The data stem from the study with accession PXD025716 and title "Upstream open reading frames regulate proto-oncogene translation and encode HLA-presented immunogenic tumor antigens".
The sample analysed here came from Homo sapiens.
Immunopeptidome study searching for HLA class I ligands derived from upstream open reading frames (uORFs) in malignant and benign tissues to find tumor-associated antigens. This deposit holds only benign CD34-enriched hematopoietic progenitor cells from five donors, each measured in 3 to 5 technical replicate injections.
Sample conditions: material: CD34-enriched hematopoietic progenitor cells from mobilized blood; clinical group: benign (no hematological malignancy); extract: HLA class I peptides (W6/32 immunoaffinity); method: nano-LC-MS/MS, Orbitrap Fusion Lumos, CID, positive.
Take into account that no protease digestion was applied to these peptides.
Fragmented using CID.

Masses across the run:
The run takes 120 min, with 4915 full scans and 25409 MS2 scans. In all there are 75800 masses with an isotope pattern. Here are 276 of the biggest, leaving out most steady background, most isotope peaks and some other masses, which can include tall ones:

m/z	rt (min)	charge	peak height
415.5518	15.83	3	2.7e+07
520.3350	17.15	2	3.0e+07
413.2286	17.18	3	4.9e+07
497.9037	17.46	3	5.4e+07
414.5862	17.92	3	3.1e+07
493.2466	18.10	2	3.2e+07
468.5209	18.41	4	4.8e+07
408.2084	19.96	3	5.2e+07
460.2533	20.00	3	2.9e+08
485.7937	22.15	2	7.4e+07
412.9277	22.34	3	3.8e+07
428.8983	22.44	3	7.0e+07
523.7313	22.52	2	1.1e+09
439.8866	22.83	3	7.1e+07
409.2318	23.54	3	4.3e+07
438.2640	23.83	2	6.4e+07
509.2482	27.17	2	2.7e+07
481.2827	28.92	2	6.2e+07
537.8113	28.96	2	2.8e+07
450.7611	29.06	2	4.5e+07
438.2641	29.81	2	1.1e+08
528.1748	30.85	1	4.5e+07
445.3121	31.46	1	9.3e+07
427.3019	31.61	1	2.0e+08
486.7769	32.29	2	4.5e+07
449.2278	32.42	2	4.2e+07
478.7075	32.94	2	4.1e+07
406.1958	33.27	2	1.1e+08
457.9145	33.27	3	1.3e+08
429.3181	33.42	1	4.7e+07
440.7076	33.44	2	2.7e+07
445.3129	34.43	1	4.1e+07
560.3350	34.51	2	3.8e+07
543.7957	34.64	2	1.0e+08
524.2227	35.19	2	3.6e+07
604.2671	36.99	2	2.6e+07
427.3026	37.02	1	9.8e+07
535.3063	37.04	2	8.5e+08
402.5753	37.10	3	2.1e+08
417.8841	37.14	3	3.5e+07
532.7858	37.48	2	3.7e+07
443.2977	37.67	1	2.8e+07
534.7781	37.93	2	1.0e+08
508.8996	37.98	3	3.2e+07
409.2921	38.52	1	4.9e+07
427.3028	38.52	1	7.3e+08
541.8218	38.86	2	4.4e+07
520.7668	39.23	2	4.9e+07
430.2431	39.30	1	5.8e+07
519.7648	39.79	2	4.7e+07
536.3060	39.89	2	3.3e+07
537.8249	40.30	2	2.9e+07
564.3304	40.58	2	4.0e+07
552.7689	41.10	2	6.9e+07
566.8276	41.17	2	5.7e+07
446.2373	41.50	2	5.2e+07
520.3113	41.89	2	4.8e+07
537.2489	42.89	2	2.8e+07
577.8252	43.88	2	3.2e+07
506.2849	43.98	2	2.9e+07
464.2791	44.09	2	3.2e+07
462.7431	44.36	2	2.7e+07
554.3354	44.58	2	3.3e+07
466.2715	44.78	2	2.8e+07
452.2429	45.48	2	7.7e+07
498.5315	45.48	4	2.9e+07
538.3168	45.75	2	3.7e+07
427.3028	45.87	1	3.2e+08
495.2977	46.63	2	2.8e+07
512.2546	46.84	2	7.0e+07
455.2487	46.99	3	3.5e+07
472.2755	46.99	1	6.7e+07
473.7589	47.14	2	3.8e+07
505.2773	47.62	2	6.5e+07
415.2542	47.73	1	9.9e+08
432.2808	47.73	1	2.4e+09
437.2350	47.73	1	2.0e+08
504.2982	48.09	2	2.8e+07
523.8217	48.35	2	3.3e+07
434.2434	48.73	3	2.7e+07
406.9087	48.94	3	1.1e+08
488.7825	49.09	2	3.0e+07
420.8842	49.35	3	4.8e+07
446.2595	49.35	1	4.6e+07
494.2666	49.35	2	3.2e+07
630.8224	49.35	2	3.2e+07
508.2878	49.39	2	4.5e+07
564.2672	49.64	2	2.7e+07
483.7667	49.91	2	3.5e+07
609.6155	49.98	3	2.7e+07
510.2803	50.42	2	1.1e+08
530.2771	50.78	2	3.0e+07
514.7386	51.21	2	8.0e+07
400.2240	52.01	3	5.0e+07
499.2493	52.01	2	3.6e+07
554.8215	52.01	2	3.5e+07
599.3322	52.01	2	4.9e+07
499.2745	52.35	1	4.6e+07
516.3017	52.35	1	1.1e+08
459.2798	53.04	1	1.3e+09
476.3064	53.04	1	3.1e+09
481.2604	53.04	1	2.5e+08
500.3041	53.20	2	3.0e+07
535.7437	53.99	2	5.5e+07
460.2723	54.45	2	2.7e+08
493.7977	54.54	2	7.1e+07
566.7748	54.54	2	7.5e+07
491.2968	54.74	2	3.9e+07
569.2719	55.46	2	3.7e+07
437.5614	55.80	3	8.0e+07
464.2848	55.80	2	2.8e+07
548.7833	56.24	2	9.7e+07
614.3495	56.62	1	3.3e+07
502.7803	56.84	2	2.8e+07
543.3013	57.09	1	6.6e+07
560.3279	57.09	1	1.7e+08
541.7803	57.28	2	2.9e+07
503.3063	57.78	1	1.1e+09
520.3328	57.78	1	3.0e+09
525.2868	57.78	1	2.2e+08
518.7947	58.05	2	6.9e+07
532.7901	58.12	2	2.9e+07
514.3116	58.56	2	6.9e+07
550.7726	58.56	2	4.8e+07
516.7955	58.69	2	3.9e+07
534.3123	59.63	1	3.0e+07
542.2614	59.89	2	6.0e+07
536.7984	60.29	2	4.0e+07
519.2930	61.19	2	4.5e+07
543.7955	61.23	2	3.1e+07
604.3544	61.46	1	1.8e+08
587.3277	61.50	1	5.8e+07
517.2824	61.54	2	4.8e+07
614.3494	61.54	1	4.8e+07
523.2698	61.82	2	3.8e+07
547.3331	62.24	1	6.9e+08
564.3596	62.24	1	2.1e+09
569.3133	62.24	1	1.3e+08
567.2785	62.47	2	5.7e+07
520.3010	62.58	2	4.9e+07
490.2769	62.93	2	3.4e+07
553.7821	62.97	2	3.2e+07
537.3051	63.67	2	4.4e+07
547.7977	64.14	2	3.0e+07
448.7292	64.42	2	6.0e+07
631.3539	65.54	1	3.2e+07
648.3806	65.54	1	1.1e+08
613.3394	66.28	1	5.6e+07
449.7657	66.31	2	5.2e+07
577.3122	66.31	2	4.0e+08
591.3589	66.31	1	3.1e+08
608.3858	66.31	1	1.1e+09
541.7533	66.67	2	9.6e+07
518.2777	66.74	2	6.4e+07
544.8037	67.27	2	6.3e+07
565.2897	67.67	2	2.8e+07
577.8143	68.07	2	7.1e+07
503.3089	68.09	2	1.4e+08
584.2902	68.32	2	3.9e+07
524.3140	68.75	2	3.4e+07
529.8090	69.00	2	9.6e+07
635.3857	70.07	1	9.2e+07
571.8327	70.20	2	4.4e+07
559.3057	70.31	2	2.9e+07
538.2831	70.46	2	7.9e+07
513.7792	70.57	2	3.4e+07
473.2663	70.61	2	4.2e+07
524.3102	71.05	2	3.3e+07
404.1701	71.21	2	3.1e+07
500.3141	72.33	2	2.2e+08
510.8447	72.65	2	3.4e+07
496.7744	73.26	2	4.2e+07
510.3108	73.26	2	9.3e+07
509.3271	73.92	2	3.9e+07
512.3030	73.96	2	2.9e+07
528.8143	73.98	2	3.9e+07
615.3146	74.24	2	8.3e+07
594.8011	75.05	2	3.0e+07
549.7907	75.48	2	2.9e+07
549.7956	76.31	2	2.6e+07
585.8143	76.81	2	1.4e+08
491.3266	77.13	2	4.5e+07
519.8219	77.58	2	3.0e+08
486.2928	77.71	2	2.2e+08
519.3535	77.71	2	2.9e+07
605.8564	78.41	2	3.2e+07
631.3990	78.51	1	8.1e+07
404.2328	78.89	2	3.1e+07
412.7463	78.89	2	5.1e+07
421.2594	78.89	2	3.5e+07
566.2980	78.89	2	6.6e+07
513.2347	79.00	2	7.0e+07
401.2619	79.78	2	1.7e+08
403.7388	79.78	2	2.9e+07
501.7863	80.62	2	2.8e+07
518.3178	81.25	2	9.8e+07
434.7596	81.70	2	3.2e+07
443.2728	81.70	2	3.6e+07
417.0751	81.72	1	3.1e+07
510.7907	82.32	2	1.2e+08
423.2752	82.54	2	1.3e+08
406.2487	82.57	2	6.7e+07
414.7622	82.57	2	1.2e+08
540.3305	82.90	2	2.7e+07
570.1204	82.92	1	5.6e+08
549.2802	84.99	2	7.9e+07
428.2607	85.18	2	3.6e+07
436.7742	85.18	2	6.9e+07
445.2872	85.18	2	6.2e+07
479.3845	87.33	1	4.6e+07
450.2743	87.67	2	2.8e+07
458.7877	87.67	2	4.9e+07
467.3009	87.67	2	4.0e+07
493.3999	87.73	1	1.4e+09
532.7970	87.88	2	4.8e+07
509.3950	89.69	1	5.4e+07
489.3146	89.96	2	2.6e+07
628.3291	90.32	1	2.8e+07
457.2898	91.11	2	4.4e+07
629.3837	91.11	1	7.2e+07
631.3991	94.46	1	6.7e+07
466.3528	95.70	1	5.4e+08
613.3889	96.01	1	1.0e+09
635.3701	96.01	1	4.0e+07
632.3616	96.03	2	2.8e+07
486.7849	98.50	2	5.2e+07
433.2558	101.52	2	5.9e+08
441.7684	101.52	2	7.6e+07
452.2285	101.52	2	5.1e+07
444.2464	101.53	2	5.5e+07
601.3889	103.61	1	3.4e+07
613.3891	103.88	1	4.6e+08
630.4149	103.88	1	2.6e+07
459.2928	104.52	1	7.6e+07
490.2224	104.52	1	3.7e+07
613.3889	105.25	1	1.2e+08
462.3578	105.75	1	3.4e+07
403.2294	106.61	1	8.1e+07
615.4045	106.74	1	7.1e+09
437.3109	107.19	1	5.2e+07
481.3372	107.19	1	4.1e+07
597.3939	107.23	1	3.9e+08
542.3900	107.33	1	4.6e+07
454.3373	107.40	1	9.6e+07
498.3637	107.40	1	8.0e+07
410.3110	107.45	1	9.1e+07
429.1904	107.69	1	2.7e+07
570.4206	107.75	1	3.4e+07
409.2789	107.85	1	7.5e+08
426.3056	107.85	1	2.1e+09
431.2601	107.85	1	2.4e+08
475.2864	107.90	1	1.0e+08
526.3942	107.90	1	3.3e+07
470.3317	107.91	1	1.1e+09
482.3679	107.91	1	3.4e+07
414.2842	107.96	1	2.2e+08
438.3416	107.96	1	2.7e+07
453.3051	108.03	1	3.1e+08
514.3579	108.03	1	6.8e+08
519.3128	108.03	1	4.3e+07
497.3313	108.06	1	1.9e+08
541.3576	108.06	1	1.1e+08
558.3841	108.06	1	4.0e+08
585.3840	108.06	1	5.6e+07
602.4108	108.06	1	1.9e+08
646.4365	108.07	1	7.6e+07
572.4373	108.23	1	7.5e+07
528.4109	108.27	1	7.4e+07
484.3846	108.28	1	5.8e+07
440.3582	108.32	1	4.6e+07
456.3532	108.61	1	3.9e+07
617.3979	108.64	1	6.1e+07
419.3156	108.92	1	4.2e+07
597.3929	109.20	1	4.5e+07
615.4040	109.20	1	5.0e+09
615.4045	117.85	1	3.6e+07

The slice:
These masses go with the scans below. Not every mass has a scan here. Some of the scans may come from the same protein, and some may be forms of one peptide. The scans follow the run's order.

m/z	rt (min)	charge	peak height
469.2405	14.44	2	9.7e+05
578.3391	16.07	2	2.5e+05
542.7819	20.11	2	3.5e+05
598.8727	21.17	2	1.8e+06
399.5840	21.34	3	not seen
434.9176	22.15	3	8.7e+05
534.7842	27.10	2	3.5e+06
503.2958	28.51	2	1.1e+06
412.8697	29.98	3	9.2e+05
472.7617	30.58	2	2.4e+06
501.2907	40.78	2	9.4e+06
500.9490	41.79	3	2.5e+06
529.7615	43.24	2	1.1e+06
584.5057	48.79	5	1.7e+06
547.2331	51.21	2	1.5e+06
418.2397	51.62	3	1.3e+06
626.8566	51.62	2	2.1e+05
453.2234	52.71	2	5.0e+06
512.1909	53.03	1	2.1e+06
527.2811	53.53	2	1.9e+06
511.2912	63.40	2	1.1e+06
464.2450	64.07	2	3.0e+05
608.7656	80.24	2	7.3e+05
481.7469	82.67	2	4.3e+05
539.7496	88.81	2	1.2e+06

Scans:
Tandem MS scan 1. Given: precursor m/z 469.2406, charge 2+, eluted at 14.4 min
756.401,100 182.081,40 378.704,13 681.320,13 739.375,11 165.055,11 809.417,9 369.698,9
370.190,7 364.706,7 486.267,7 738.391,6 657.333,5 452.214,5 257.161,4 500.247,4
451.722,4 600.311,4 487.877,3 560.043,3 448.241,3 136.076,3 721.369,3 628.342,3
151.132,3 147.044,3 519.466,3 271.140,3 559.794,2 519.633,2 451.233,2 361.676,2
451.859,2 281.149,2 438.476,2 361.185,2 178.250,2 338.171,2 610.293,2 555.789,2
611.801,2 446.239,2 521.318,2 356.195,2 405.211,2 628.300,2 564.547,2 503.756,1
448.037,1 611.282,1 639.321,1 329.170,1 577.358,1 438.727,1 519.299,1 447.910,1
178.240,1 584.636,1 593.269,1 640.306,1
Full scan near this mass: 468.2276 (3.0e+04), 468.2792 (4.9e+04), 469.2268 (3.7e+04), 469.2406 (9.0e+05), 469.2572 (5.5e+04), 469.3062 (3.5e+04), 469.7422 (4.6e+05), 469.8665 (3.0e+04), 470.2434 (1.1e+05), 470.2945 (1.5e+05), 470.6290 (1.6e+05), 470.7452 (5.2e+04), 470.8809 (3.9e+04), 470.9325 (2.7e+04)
First choice: GAKTQNGVY 0.99
From: Probable ATP-dependent RNA helicase DDX5 (DDX5, P17844)
Fragment assignments: 756.40 b8, 182.08 y1, 378.70 b8^2, 681.32 y6, 739.38 b8-NH3, 809.42 y7, 369.70 b8-H2O^2, 370.19 b8-NH3^2, 486.27 b5, 738.39 b8-H2O, 657.33 b7, 452.21 y4, 257.16 b3, 600.31 b6, 136.08 immonium Y, 271.14 internal NGV, 281.15 y2, 338.17 y3, 405.21 y7^2, 639.32 b7-H2O, 329.17 b7^2, 640.31 b7-NH3

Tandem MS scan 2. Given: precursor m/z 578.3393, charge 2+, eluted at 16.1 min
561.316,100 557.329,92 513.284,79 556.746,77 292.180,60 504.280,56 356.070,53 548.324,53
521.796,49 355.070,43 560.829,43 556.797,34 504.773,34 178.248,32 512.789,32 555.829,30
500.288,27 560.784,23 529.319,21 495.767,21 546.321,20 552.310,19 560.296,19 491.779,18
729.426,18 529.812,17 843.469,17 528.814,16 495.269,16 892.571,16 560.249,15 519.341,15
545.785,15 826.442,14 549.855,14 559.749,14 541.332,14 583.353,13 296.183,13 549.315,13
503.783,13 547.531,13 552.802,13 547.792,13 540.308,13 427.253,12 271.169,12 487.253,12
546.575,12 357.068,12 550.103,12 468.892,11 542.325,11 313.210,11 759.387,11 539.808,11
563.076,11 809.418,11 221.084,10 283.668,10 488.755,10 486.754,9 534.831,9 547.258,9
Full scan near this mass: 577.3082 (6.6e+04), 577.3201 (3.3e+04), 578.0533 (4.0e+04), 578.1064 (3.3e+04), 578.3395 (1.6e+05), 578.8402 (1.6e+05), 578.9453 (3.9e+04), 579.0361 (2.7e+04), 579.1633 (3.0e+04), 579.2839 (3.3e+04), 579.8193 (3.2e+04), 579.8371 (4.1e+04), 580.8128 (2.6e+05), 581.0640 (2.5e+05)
First choice: RRNREIAQL 0.95
From: Kinesin-like protein KIF21A (KIF21A, Q7Z4S6)
Fragment assignments: 292.18 b4^2, 504.28 b8-NH3^2, 512.79 b8^2, 500.29 y8^2, 491.78 y8-NH3^2, 729.43 y6, 843.47 y7, 826.44 y7-NH3, 583.35 b4, 296.18 b2-NH3, 503.78 b8-H2O^2, 427.25 b3, 313.21 b2, 283.67 b4-NH3^2

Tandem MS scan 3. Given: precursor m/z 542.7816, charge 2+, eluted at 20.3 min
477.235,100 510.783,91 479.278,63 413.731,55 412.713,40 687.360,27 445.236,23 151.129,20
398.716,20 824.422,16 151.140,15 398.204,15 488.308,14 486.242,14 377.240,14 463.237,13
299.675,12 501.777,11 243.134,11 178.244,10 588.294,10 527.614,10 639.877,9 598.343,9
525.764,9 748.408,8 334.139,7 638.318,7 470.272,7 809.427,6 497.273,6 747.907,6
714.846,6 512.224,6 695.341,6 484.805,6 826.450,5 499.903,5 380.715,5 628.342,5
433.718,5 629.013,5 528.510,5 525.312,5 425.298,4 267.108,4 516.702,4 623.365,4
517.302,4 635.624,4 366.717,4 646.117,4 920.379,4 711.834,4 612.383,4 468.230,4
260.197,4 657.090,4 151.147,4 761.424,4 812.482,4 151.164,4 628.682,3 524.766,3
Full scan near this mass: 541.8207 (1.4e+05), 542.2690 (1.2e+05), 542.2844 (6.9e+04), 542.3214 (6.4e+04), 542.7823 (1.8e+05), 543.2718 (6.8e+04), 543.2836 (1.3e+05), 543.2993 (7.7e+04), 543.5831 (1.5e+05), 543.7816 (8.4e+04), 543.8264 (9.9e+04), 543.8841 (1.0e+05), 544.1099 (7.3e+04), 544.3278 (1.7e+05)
First choice: GRM[Oxidation]VQVHEL 0.99
From: Protein transport protein Sec23B (SEC23B, Q15437) (or a close relative)
Fragment assignments: 477.24 b8^2, 510.78 prec-CH4SO^2, 412.71 b7^2, 687.36 b6, 824.42 b7, 398.20 y3, 243.13 y2-H2O, 588.29 b5, 497.27 y4, 623.37 b6-CH4SO, 468.23 b8-H2O^2

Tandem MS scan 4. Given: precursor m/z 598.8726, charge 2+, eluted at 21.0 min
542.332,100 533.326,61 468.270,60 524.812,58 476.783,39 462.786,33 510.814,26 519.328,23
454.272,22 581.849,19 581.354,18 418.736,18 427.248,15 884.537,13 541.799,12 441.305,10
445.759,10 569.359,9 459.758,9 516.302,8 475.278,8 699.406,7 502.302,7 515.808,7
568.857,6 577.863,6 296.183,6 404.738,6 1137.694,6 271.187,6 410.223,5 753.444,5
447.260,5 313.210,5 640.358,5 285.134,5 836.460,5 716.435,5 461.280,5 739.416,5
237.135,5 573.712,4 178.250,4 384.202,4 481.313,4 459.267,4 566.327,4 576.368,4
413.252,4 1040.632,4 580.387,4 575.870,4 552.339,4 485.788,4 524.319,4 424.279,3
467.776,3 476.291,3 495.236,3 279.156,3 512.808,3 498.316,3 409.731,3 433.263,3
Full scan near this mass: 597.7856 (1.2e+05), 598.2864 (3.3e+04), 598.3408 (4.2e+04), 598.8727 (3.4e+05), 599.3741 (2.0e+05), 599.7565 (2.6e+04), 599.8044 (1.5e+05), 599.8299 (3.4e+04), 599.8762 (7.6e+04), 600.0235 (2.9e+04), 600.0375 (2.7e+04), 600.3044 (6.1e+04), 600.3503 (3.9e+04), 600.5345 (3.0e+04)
First choice: RRKQFHVLL 0.99
From: THO complex subunit 7 (THOC7, Q6I9Y2)
Fragment assignments: 533.33 b8^2, 468.27 b7-NH3^2, 524.81 b8-NH3^2, 476.78 b7^2, 418.74 b6-NH3^2, 427.25 b6^2, 884.54 y7, 441.31 b3, 569.36 b4, 699.41 b5-NH3, 296.18 b2-NH3, 313.21 b2, 285.13 internal FH, 836.46 b6-NH3, 716.44 b5, 739.42 y6-NH3, 237.14 internal HV, 384.20 internal FHV, 481.31 y4, 1040.63 y8, 552.34 b4-NH3, 524.32 b8-H2O^2, 424.28 b3-NH3, 467.78 b7-H2O^2

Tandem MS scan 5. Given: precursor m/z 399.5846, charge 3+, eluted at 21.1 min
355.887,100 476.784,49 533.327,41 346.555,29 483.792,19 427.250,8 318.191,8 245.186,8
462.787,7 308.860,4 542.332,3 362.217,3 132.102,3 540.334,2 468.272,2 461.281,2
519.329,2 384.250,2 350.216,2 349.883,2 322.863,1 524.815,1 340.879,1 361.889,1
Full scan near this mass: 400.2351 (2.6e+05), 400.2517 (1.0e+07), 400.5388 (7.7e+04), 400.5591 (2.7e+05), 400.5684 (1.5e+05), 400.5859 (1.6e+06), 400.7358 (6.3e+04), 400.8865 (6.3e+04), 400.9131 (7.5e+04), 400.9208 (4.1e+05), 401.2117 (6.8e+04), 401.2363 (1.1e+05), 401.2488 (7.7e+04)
The same neutral mass as scan 4, in a different charge state and at about the same time. The peaks in common include that scan's b6^2, b7^2 and b8^2.
First choice: RRKQFHVLL 0.90
From: THO complex subunit 7 (THOC7, Q6I9Y2)
Fragment assignments: 476.78 b7^2, 533.33 b8^2, 427.25 b6^2, 245.19 y2, 132.10 y1, 468.27 b7-NH3^2, 524.82 b8-NH3^2

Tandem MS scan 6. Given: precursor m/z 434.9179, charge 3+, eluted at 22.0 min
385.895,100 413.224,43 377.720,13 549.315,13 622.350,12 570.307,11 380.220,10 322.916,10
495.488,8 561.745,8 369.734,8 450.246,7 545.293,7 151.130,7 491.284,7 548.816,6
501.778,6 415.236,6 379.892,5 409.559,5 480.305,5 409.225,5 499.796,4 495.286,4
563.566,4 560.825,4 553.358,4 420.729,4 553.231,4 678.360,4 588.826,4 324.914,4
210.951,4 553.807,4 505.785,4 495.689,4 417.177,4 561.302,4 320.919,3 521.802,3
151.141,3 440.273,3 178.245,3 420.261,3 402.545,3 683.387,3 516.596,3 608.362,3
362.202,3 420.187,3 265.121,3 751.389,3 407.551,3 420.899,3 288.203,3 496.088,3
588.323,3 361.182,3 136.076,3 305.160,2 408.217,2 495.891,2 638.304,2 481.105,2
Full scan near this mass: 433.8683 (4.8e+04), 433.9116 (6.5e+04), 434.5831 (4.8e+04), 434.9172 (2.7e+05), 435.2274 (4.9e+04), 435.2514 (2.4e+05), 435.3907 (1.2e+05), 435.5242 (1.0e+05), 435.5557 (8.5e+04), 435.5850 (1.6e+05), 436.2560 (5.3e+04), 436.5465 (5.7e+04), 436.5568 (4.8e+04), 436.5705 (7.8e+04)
First choice: RRIAQEVQRF 0.90
From: Negative elongation factor C/D (NELFCD, Q8IXH7)
Fragment assignments: 377.72 b6^2, 549.32 y4, 450.25 y3, 491.28 b8^2, 480.31 b4-NH3, 560.83 b9-NH3^2, 678.36 y5, 608.36 b5-NH3, 305.16 y2-NH3
Further peaks fit a co-eluting peptide: FRYNGLIHRK, 3+, precursor 435.25. Ions: 440.27 y3, 553.36 y4, 638.30 b5, 751.39 b6

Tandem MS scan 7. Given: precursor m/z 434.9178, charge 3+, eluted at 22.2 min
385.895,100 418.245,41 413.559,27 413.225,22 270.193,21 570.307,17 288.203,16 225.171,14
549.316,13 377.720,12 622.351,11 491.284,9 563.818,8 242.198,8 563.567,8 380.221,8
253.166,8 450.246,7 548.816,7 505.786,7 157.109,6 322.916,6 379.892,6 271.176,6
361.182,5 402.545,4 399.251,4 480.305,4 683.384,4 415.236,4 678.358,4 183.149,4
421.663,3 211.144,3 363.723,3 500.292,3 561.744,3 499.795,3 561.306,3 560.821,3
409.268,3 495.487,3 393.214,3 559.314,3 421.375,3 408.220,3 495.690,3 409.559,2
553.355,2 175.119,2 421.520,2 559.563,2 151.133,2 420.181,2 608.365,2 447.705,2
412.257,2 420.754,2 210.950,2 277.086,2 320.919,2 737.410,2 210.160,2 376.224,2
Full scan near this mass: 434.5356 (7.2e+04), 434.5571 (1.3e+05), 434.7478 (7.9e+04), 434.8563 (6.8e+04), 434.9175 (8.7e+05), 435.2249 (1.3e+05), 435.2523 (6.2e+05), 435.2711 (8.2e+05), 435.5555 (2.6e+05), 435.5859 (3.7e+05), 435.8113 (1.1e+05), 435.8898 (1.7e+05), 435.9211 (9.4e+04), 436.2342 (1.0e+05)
The same precursor as scan 6 and at about the same time. Shared peaks include that scan's b6^2, b8^2, y3, y4 and y5.
First choice: RRIAQEVQRF 0.99
From: Negative elongation factor C/D (NELFCD, Q8IXH7)
Fragment assignments: 418.25 b7-H2O^2, 549.32 y4, 377.72 b6^2, 491.28 b8^2, 450.25 y3, 157.11 b2^2, 480.31 b4-NH3, 678.36 y5, 560.82 b9-NH3^2, 409.27 b3-NH3, 608.37 b5-NH3, 737.41 b6-NH3

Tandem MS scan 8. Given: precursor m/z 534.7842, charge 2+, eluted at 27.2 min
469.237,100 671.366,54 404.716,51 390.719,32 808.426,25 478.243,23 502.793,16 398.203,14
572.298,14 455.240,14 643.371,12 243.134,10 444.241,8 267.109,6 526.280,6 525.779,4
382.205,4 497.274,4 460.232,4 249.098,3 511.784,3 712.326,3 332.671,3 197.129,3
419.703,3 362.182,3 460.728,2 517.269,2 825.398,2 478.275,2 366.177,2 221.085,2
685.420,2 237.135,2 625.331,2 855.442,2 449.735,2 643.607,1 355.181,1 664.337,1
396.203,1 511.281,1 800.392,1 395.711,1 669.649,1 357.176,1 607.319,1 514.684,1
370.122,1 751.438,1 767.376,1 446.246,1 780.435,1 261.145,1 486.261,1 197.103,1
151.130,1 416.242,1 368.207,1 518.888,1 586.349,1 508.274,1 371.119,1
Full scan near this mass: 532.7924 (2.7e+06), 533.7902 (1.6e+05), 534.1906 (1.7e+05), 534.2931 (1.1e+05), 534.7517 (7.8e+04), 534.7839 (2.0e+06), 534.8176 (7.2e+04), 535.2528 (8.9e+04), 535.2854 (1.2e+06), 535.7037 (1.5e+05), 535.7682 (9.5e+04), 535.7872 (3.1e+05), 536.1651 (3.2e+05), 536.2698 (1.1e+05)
Relative to scan 3, the neutral mass is about 15.99 Da lighter. Recurring here: that scan's y3 and y4. Shifted by that mass, divided by the ion's charge: that scan's b5 to 572.30, b6 to 671.37, b7 to 808.43, b7^2 to 404.72, b8^2 to 469.24.
First choice: GRMVQVHEL 0.99
From: Protein transport protein Sec23B (SEC23B, Q15437) (or a close relative)
Fragment assignments: 469.24 b8^2, 671.37 b6, 404.72 b7^2, 808.43 b7, 398.20 y3, 572.30 b5, 643.37 a6, 243.13 y2-H2O, 444.24 b4, 267.11 internal HE, 525.78 prec-H2O^2, 497.27 y4, 460.23 b8-H2O^2, 249.10 internal HE-H2O, 460.73 b8-NH3^2, 366.18 internal VHE, 237.14 internal VH, 625.33 y5, 855.44 y7, 396.20 b7-NH3^2, 395.71 b7-H2O^2, 607.32 y5-H2O, 780.44 a7, 261.15 y2, 197.10 b2-NH3, 416.24 a4

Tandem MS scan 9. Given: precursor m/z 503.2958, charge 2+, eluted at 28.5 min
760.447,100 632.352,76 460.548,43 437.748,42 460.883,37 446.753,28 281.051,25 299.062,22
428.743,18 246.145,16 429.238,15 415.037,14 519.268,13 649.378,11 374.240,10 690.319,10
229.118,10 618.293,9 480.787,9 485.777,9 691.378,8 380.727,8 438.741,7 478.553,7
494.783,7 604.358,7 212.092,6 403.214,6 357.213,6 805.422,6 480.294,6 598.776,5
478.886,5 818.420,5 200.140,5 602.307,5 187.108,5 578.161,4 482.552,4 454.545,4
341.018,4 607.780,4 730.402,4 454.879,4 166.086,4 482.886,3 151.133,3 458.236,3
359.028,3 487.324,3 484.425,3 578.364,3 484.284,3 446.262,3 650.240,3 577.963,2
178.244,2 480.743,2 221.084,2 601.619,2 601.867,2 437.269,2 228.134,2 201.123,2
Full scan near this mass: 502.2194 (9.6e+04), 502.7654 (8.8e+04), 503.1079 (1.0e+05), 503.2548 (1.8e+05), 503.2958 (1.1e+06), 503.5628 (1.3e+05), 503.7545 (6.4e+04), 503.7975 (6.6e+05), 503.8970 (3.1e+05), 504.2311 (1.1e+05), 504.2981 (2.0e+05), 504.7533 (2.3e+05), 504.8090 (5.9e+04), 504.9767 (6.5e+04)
First choice: GRSAFIKNI 0.99
From: p21-activated protein kinase-interacting protein 1 (PAK1IP1, Q9NWT1)
Fragment assignments: 760.45 b7, 632.35 b6, 437.75 b8^2, 428.74 b8-H2O^2, 246.15 y2, 429.24 b8-NH3^2, 519.27 b5, 374.24 y3, 229.12 y2-NH3, 380.73 b7^2, 494.78 prec-NH3^2, 604.36 a6, 357.21 y3-NH3, 487.32 y4, 228.13 y2-H2O

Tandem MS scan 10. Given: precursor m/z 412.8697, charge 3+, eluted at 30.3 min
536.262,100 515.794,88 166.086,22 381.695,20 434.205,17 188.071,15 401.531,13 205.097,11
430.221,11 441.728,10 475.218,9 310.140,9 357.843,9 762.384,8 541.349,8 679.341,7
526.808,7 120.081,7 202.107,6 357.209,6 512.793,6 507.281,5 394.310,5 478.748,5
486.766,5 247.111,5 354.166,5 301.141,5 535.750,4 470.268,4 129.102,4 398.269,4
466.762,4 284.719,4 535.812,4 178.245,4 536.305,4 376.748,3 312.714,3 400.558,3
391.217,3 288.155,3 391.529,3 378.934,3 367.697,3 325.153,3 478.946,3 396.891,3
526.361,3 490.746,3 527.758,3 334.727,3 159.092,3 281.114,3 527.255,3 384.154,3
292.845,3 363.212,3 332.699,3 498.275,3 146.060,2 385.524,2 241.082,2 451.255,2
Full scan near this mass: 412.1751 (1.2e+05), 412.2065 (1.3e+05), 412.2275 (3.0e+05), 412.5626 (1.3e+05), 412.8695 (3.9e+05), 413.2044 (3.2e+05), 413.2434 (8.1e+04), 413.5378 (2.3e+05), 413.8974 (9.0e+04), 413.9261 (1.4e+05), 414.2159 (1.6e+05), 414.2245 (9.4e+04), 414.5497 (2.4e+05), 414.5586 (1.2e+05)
First choice: HRMSHLPPDF 0.99
From: Vacuolar protein sorting-associated protein 28 homolog (VPS28, Q9UK41)
Fragment assignments: 536.26 b9^2, 166.09 y1, 381.70 b6^2, 430.22 b7^2, 475.22 y4, 310.14 internal PPD, 762.38 b6, 120.08 immonium F, 478.75 b8^2, 325.15 b5^2, 527.76 b9-H2O^2 13C, 281.11 y2, 527.26 b9-H2O^2

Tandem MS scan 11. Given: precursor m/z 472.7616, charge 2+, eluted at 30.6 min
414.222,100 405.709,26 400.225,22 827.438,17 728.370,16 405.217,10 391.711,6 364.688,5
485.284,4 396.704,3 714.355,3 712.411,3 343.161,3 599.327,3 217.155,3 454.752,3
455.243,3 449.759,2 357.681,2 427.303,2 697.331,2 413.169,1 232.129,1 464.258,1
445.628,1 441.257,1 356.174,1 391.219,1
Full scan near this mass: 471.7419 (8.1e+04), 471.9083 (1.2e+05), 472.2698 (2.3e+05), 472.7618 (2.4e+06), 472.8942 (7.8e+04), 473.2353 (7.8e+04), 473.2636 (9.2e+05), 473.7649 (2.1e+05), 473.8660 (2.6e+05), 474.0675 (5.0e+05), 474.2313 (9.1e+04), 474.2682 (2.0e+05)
First choice: GRSAINEVV 0.99
From: Large ribosomal subunit protein eL31 (RPL31, P62899)
Fragment assignments: 414.22 b8^2, 405.71 b8-NH3^2, 827.44 b8, 728.37 b7, 405.22 b8-H2O^2, 364.69 b7^2, 485.28 b5, 343.16 internal NEV, 599.33 b6, 217.16 y2, 356.17 b7-NH3^2

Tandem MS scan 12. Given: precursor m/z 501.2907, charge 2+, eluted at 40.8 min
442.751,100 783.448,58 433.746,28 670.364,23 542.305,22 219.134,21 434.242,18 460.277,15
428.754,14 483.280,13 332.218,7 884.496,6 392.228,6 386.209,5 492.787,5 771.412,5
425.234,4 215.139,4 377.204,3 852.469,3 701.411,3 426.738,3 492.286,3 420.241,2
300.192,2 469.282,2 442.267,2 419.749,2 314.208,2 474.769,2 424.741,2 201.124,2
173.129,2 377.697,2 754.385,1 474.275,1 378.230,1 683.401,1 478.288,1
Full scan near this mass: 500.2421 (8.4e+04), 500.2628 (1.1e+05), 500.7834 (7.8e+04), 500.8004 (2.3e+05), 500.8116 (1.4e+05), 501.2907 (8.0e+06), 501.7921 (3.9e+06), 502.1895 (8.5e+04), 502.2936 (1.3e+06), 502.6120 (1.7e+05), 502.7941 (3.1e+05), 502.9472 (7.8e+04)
First choice: GRNTIQITV 0.99
From: Zinc finger MIZ domain-containing protein 1 (ZMIZ1, Q9ULJ6) (or a close relative)
Fragment assignments: 442.75 b8^2, 783.45 b7, 433.75 b8-H2O^2, 670.36 b6, 542.31 b5, 219.13 y2, 434.24 b8-NH3^2, 460.28 y4, 332.22 y3, 884.50 b8, 392.23 b7^2, 215.14 internal TI, 492.29 prec-H2O^2, 442.27 y4-H2O, 314.21 y3-H2O, 201.12 y2-H2O

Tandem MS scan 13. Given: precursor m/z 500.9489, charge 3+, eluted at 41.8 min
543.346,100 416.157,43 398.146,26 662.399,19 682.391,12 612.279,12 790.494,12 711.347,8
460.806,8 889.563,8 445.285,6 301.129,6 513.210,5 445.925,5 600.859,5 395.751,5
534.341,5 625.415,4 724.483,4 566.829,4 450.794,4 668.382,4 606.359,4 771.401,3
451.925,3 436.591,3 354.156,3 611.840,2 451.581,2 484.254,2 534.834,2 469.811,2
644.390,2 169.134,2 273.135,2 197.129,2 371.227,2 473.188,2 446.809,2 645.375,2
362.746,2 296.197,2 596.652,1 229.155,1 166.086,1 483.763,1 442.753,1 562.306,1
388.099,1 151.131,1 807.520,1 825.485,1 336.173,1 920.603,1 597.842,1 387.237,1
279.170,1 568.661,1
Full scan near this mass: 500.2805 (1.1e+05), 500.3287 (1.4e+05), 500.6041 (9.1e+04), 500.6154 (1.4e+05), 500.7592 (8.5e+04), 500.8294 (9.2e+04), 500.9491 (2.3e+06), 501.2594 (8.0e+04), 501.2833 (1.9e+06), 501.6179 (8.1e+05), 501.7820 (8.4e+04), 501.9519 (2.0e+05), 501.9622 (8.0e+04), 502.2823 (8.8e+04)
First choice: HYDPVVKQRVLF 0.99
From: Large ribosomal subunit protein bL33m (MRPL33, O75394)
Fragment assignments: 543.35 y9^2, 416.16 b3, 398.15 b3-H2O, 662.40 y5, 682.39 y11^2, 612.28 b5, 790.49 y6, 711.35 b6, 889.56 y7, 445.29 y7^2, 301.13 b2, 513.21 b4, 600.86 y10^2, 395.75 y6^2, 534.34 y4, 668.38 b11^2, 611.84 b10^2, 484.25 b8^2, 534.83 y9-NH3^2, 169.13 internal PV-CO, 273.14 a2, 197.13 internal PV, 645.38 y5-NH3, 296.20 internal PVV, 166.09 y1, 562.31 b9^2, 387.24 y6-NH3^2, 279.17 y2

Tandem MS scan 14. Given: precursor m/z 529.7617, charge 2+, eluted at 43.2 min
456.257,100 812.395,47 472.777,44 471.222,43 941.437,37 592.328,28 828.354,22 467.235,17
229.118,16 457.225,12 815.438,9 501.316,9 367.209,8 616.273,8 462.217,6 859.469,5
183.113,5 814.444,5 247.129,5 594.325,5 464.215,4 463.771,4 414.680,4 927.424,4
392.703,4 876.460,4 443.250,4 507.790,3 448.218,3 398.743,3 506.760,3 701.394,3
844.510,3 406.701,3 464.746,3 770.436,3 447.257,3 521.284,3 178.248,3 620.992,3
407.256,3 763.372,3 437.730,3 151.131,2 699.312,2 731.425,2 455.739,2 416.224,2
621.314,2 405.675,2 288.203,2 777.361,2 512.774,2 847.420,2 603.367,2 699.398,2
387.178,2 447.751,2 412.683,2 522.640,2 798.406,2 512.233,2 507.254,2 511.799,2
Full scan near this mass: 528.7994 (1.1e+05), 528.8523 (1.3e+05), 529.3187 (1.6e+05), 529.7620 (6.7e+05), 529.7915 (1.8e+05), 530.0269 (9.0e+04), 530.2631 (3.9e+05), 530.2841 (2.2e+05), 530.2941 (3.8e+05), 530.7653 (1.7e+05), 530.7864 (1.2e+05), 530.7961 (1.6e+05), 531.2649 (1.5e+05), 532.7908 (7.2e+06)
First choice: ISDHYPVEV 0.90
From: Deoxyribonuclease-1-like 1 (DNASE1L1, P49184) (or a close relative)
Fragment assignments: 812.40 b7, 471.22 b8^2, 941.44 b8, 229.12 y2-H2O, 616.27 b5, 462.22 b8-H2O^2, 183.11 b2-H2O, 247.13 y2, 464.22 y8-H2O^2, 927.42 y8-H2O, 443.25 y4, 406.70 b7^2

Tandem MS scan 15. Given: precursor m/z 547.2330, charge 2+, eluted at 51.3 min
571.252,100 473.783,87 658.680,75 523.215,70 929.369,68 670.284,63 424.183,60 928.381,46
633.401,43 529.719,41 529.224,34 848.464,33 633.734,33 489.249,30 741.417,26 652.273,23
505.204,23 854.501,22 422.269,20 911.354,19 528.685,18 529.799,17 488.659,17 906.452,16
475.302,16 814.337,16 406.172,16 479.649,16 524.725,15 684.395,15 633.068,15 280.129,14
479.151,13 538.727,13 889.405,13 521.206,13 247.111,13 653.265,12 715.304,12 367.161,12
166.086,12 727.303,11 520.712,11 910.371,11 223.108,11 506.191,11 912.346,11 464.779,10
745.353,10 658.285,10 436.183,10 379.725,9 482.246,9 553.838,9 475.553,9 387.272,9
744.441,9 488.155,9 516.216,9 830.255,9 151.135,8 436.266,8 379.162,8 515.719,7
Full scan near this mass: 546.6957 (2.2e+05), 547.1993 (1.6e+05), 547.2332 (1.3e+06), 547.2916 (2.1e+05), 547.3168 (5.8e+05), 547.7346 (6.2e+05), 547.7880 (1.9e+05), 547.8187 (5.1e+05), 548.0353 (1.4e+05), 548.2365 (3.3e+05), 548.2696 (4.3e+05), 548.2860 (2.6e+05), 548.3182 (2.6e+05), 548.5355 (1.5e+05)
First choice: YTNGSFGSNF 0.99
From: Probable ATP-dependent RNA helicase DDX5 (DDX5, P17844)
Fragment assignments: 571.25 y5, 523.22 b5, 670.28 b6, 424.18 y4, 928.38 b9, 652.27 b6-H2O, 505.20 b5-H2O, 911.35 b9-NH3, 814.34 b8, 406.17 y4-H2O, 280.13 y2, 247.11 b2-H2O, 715.30 y7, 367.16 y3, 166.09 y1, 727.30 b7, 910.37 b9-H2O, 506.19 b5-NH3, 658.29 y6, 436.18 b4, 379.16 b3

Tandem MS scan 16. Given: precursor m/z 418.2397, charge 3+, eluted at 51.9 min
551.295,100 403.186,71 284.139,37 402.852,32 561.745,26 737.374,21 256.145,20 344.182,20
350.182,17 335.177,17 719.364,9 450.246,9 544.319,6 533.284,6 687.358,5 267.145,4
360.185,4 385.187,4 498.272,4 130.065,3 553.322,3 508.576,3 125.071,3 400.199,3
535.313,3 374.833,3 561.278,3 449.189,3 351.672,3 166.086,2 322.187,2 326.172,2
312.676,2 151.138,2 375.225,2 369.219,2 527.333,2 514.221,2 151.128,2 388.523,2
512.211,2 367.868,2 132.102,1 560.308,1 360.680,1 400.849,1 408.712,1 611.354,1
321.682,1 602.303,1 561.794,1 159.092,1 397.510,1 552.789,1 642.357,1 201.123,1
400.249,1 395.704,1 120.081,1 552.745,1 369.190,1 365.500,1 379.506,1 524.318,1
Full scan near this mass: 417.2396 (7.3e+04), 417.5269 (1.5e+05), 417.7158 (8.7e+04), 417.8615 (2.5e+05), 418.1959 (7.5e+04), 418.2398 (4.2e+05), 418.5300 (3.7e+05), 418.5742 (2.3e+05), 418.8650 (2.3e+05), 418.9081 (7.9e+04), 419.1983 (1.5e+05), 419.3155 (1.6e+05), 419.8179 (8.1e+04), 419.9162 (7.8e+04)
First choice: ERLKDLFGKF 0.90
From: Polyadenylate-binding protein 1 (PABPC1, P11940) (or a close relative)
Fragment assignments: 544.32 b9^2, 498.27 y4, 535.31 b9-H2O^2, 166.09 y1, 312.68 b5-H2O^2, 375.23 y9^3, 369.22 b6-H2O^2, 527.33 b4, 611.35 y5, 321.68 b5^2, 642.36 b5, 120.08 immonium F

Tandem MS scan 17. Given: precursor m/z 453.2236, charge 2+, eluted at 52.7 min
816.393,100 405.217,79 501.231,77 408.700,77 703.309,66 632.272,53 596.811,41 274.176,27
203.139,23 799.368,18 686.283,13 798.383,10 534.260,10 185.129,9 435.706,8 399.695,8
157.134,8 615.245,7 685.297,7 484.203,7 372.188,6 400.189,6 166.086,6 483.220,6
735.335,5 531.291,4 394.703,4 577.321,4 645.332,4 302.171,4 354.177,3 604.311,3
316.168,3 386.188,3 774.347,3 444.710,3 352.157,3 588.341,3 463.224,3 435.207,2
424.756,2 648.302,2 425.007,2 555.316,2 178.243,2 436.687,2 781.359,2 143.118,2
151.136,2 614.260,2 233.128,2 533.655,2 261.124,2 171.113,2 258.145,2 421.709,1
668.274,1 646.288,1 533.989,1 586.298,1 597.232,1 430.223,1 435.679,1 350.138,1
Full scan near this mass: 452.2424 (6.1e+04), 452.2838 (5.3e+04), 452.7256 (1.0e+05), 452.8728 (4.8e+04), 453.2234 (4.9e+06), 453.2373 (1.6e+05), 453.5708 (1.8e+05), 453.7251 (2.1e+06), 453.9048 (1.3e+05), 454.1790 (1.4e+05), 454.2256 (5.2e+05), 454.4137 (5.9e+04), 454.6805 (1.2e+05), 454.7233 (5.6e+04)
First choice: TGDNLMALA 0.90
From: Translation initiation factor IF-2, mitochondrial (MTIF2, P46199)
Fragment assignments: 816.39 b8, 405.22 y4, 501.23 b5, 703.31 b7, 632.27 b6, 274.18 y3, 203.14 y2, 799.37 b8-NH3, 686.28 b7-NH3, 798.38 b8-H2O, 185.13 y2-H2O, 615.25 b6-NH3, 685.30 b7-H2O, 484.20 b5-NH3, 483.22 b5-H2O, 316.17 internal LMA, 444.71 prec-NH3^2, 614.26 b6-H2O

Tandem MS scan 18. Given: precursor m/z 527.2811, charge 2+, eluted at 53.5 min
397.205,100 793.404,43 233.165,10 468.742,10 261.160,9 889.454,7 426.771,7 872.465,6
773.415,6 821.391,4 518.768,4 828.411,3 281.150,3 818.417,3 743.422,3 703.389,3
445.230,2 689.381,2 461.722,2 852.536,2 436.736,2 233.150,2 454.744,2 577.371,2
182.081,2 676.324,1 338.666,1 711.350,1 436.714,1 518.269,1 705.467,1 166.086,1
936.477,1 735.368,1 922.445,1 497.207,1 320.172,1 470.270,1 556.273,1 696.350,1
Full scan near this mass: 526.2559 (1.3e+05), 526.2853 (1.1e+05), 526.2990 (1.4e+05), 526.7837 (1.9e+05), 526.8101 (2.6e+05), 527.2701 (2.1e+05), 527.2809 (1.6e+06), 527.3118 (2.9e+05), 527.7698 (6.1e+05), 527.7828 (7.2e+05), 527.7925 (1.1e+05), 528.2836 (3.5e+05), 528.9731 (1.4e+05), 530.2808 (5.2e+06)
First choice: FLPGRMAYV 0.99
From: Protein Red (IK, Q13123)
Fragment assignments: 397.21 y7^2, 793.40 y7, 233.17 a2, 468.74 b8^2, 261.16 b2, 889.45 y8-NH3, 773.42 b7, 518.77 prec-NH3^2, 281.15 y2, 445.23 y8-NH3^2, 676.32 internal PGRMAY, 936.48 b8, 320.17 y5^2, 696.35 y6

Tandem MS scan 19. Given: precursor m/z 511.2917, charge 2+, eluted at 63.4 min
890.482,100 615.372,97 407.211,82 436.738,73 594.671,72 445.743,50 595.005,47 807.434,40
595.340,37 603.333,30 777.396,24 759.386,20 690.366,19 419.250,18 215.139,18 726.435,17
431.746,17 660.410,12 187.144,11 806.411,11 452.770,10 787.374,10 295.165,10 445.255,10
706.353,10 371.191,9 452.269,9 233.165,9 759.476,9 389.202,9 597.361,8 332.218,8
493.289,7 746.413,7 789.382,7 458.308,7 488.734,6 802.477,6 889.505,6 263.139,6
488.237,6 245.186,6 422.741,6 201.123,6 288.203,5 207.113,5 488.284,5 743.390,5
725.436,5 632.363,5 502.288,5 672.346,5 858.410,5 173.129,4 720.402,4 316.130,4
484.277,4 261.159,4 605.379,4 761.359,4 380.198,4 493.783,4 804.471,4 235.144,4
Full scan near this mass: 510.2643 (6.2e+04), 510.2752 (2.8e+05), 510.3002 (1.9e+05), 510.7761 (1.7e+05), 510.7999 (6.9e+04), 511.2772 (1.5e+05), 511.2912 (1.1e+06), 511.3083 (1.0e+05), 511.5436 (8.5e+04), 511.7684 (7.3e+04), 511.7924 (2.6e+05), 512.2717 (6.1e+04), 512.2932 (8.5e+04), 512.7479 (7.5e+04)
First choice: KFMPVSSLI 0.70 / TLSSLTSSIL 0.20
Fragment assignments (top candidate): 890.48 b8, 615.37 y6, 407.21 b3, 436.74 b8-H2O^2, 445.74 b8^2, 603.33 b5, 777.40 b7, 759.39 b7-H2O, 690.37 b6, 419.25 y4, 371.19 internal PVSS, 389.20 b7^2, 597.36 y6-H2O, 332.22 y3, 746.41 y7, 245.19 y2, 201.12 internal SL, 502.29 prec-H2O^2, 173.13 internal SL-CO, 484.28 internal PVSSL, 380.20 b7-H2O^2

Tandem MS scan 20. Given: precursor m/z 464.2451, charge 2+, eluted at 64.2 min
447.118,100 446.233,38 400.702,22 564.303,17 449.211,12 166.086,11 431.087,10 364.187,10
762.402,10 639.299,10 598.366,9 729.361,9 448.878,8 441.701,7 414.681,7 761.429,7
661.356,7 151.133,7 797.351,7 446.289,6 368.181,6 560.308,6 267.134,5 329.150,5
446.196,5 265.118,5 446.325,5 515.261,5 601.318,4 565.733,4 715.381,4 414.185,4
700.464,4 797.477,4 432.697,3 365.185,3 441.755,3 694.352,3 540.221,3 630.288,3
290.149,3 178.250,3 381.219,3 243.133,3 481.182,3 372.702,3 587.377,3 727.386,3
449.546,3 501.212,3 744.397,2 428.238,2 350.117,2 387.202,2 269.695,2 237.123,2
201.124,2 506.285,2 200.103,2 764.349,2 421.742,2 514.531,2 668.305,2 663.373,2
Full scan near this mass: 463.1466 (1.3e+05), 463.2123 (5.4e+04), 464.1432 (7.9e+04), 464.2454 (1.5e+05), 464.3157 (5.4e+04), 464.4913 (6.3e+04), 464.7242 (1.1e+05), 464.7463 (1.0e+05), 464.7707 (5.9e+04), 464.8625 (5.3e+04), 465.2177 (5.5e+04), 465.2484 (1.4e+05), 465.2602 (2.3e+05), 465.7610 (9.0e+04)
First choice: TYVPVTTF 0.99
From: Large ribosomal subunit protein eL31 (RPL31, P62899)
Fragment assignments: 564.30 y5, 166.09 y1, 364.19 b3, 762.40 b7, 661.36 b6, 368.18 y3, 560.31 b5, 267.13 y2, 265.12 b2, 744.40 b7-H2O, 237.12 a2, 663.37 y6

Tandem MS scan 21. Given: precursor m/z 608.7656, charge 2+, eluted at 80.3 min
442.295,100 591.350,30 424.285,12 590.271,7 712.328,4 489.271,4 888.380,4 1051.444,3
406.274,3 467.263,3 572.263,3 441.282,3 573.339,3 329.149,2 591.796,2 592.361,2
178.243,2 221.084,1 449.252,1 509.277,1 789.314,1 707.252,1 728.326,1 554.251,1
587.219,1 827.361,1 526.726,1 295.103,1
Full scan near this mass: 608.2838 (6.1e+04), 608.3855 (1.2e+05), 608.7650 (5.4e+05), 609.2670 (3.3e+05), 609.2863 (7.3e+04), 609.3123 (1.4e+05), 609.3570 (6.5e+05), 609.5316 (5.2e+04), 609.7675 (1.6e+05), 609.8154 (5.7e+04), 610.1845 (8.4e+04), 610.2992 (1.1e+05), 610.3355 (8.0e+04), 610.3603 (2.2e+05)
First choice: TYMETYVYF 0.90
From: Deoxyribonuclease-1-like 1 (DNASE1L1, P49184)
Fragment assignments: 888.38 b7, 1051.44 b8, 329.15 y2, 789.31 b6

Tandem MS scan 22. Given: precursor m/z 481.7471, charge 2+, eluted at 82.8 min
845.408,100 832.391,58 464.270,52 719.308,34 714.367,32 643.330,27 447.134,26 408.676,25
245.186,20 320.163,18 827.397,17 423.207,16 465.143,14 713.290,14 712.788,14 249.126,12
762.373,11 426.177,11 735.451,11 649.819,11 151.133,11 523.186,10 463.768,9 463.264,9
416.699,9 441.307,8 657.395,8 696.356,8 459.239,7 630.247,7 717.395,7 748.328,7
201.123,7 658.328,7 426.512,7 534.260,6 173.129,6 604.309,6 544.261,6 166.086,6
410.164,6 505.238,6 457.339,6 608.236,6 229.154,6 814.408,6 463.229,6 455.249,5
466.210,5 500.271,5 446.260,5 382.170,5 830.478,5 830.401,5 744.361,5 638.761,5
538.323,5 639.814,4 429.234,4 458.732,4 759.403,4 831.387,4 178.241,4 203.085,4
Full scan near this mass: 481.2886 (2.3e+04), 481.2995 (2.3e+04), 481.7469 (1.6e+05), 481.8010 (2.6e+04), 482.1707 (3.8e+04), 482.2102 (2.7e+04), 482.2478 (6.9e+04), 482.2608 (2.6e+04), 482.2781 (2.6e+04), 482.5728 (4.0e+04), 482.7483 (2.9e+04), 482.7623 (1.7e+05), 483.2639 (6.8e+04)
First choice: SILDDVAMV 0.98
From: RNA-binding protein 25 (RBM25, P49756)
Fragment assignments: 845.41 b8, 714.37 b7, 643.33 b6, 320.16 y3, 827.40 b8-H2O, 249.13 y2, 762.37 y7, 696.36 b7-H2O, 201.12 b2, 534.26 y5, 173.13 a2, 544.26 b5, 744.36 y7-H2O, 429.23 b4

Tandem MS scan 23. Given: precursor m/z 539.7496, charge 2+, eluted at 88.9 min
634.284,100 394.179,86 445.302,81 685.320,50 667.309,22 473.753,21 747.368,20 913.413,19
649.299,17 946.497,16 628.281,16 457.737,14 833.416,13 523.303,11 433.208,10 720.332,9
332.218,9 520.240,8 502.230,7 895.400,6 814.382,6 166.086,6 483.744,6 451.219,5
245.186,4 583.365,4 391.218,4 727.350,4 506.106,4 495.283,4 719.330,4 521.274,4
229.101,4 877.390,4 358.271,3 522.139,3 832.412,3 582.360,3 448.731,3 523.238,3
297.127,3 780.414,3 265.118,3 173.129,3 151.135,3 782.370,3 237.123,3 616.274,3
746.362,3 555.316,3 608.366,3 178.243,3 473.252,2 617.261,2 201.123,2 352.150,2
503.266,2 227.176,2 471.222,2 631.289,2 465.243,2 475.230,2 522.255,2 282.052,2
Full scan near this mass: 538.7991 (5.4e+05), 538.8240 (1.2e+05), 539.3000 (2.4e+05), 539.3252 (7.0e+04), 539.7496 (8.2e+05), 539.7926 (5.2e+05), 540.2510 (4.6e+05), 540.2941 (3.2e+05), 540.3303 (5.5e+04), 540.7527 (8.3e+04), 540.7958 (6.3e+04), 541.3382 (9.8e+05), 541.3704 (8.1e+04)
First choice: TYSVSFPMF 0.99
From: Glutathione peroxidase 7 (GPX7, Q96SL4)
Fragment assignments: 394.18 y3, 685.32 b6, 667.31 b6-H2O, 913.41 b8, 628.28 y5, 433.21 b4-H2O, 520.24 b5-H2O, 895.40 b8-H2O, 814.38 y7, 166.09 y1, 451.22 b4, 727.35 y6, 523.24 y4-H2O, 297.13 y2, 265.12 b2, 782.37 b7, 237.12 a2, 352.15 b3
Further peaks fit a co-eluting peptide: GIQDGYLSLL, 2+, precursor 539.79. Ions: 245.19 y2, 332.22 y3, 445.30 y4, 471.22 b5, 608.37 y5, 634.28 b6, 747.37 b7, 780.41 y7

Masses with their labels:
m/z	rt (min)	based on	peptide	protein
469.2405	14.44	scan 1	GAKTQNGVY	DDX5
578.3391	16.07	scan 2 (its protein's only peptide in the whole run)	RRNREIAQL	KIF21A (rests on one peptide)
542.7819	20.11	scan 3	GRM[Oxidation]VQVHEL	SEC23B (or a close relative)
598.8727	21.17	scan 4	RRKQFHVLL	THOC7
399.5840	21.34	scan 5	RRKQFHVLL	THOC7
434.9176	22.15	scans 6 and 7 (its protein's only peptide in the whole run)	RRIAQEVQRF	NELFCD (rests on one peptide)
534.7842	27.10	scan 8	GRMVQVHEL	SEC23B (or a close relative)
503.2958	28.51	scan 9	GRSAFIKNI	PAK1IP1
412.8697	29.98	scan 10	HRMSHLPPDF	VPS28
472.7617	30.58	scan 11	GRSAINEVV	RPL31
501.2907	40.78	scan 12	GRNTIQITV	ZMIZ1 (or a close relative)
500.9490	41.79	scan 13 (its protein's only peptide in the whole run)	HYDPVVKQRVLF	MRPL33 (rests on one peptide)
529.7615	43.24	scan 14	ISDHYPVEV	DNASE1L1 (or a close relative)
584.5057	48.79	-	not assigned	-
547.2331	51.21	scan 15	YTNGSFGSNF	DDX5
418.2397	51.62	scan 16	ERLKDLFGKF	PABPC1 (or a close relative)
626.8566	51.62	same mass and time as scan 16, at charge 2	ERLKDLFGKF	PABPC1 (or a close relative)
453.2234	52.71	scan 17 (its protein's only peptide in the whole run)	TGDNLMALA	MTIF2 (rests on one peptide)
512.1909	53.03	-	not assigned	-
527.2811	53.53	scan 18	FLPGRMAYV	IK
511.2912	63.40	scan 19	KFMPVSSLI (uncertain)	-
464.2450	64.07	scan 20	TYVPVTTF	RPL31
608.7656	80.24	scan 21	TYMETYVYF	DNASE1L1
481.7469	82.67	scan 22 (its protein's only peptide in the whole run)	SILDDVAMV	RBM25 (rests on one peptide)
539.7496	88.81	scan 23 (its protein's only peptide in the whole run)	TYSVSFPMF	GPX7 (rests on one peptide)

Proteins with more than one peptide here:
- Scans 1 and 15: 2 peptides of Probable ATP-dependent RNA helicase DDX5 (DDX5, P17844). These scans cover residues 527-535 and 540-549 of its 614 residues.
- Scans 11 and 20: 2 peptides of Large ribosomal subunit protein eL31 (RPL31, P62899). These scans cover residues 13-21 and 107-114 of its 125 residues.
- Scans 14 and 21: 2 peptides of Deoxyribonuclease-1-like 1 (DNASE1L1, P49184). These scans cover residues 94-102 and 262-270 of its 302 residues. 1 of the peptides could also come from a close relative.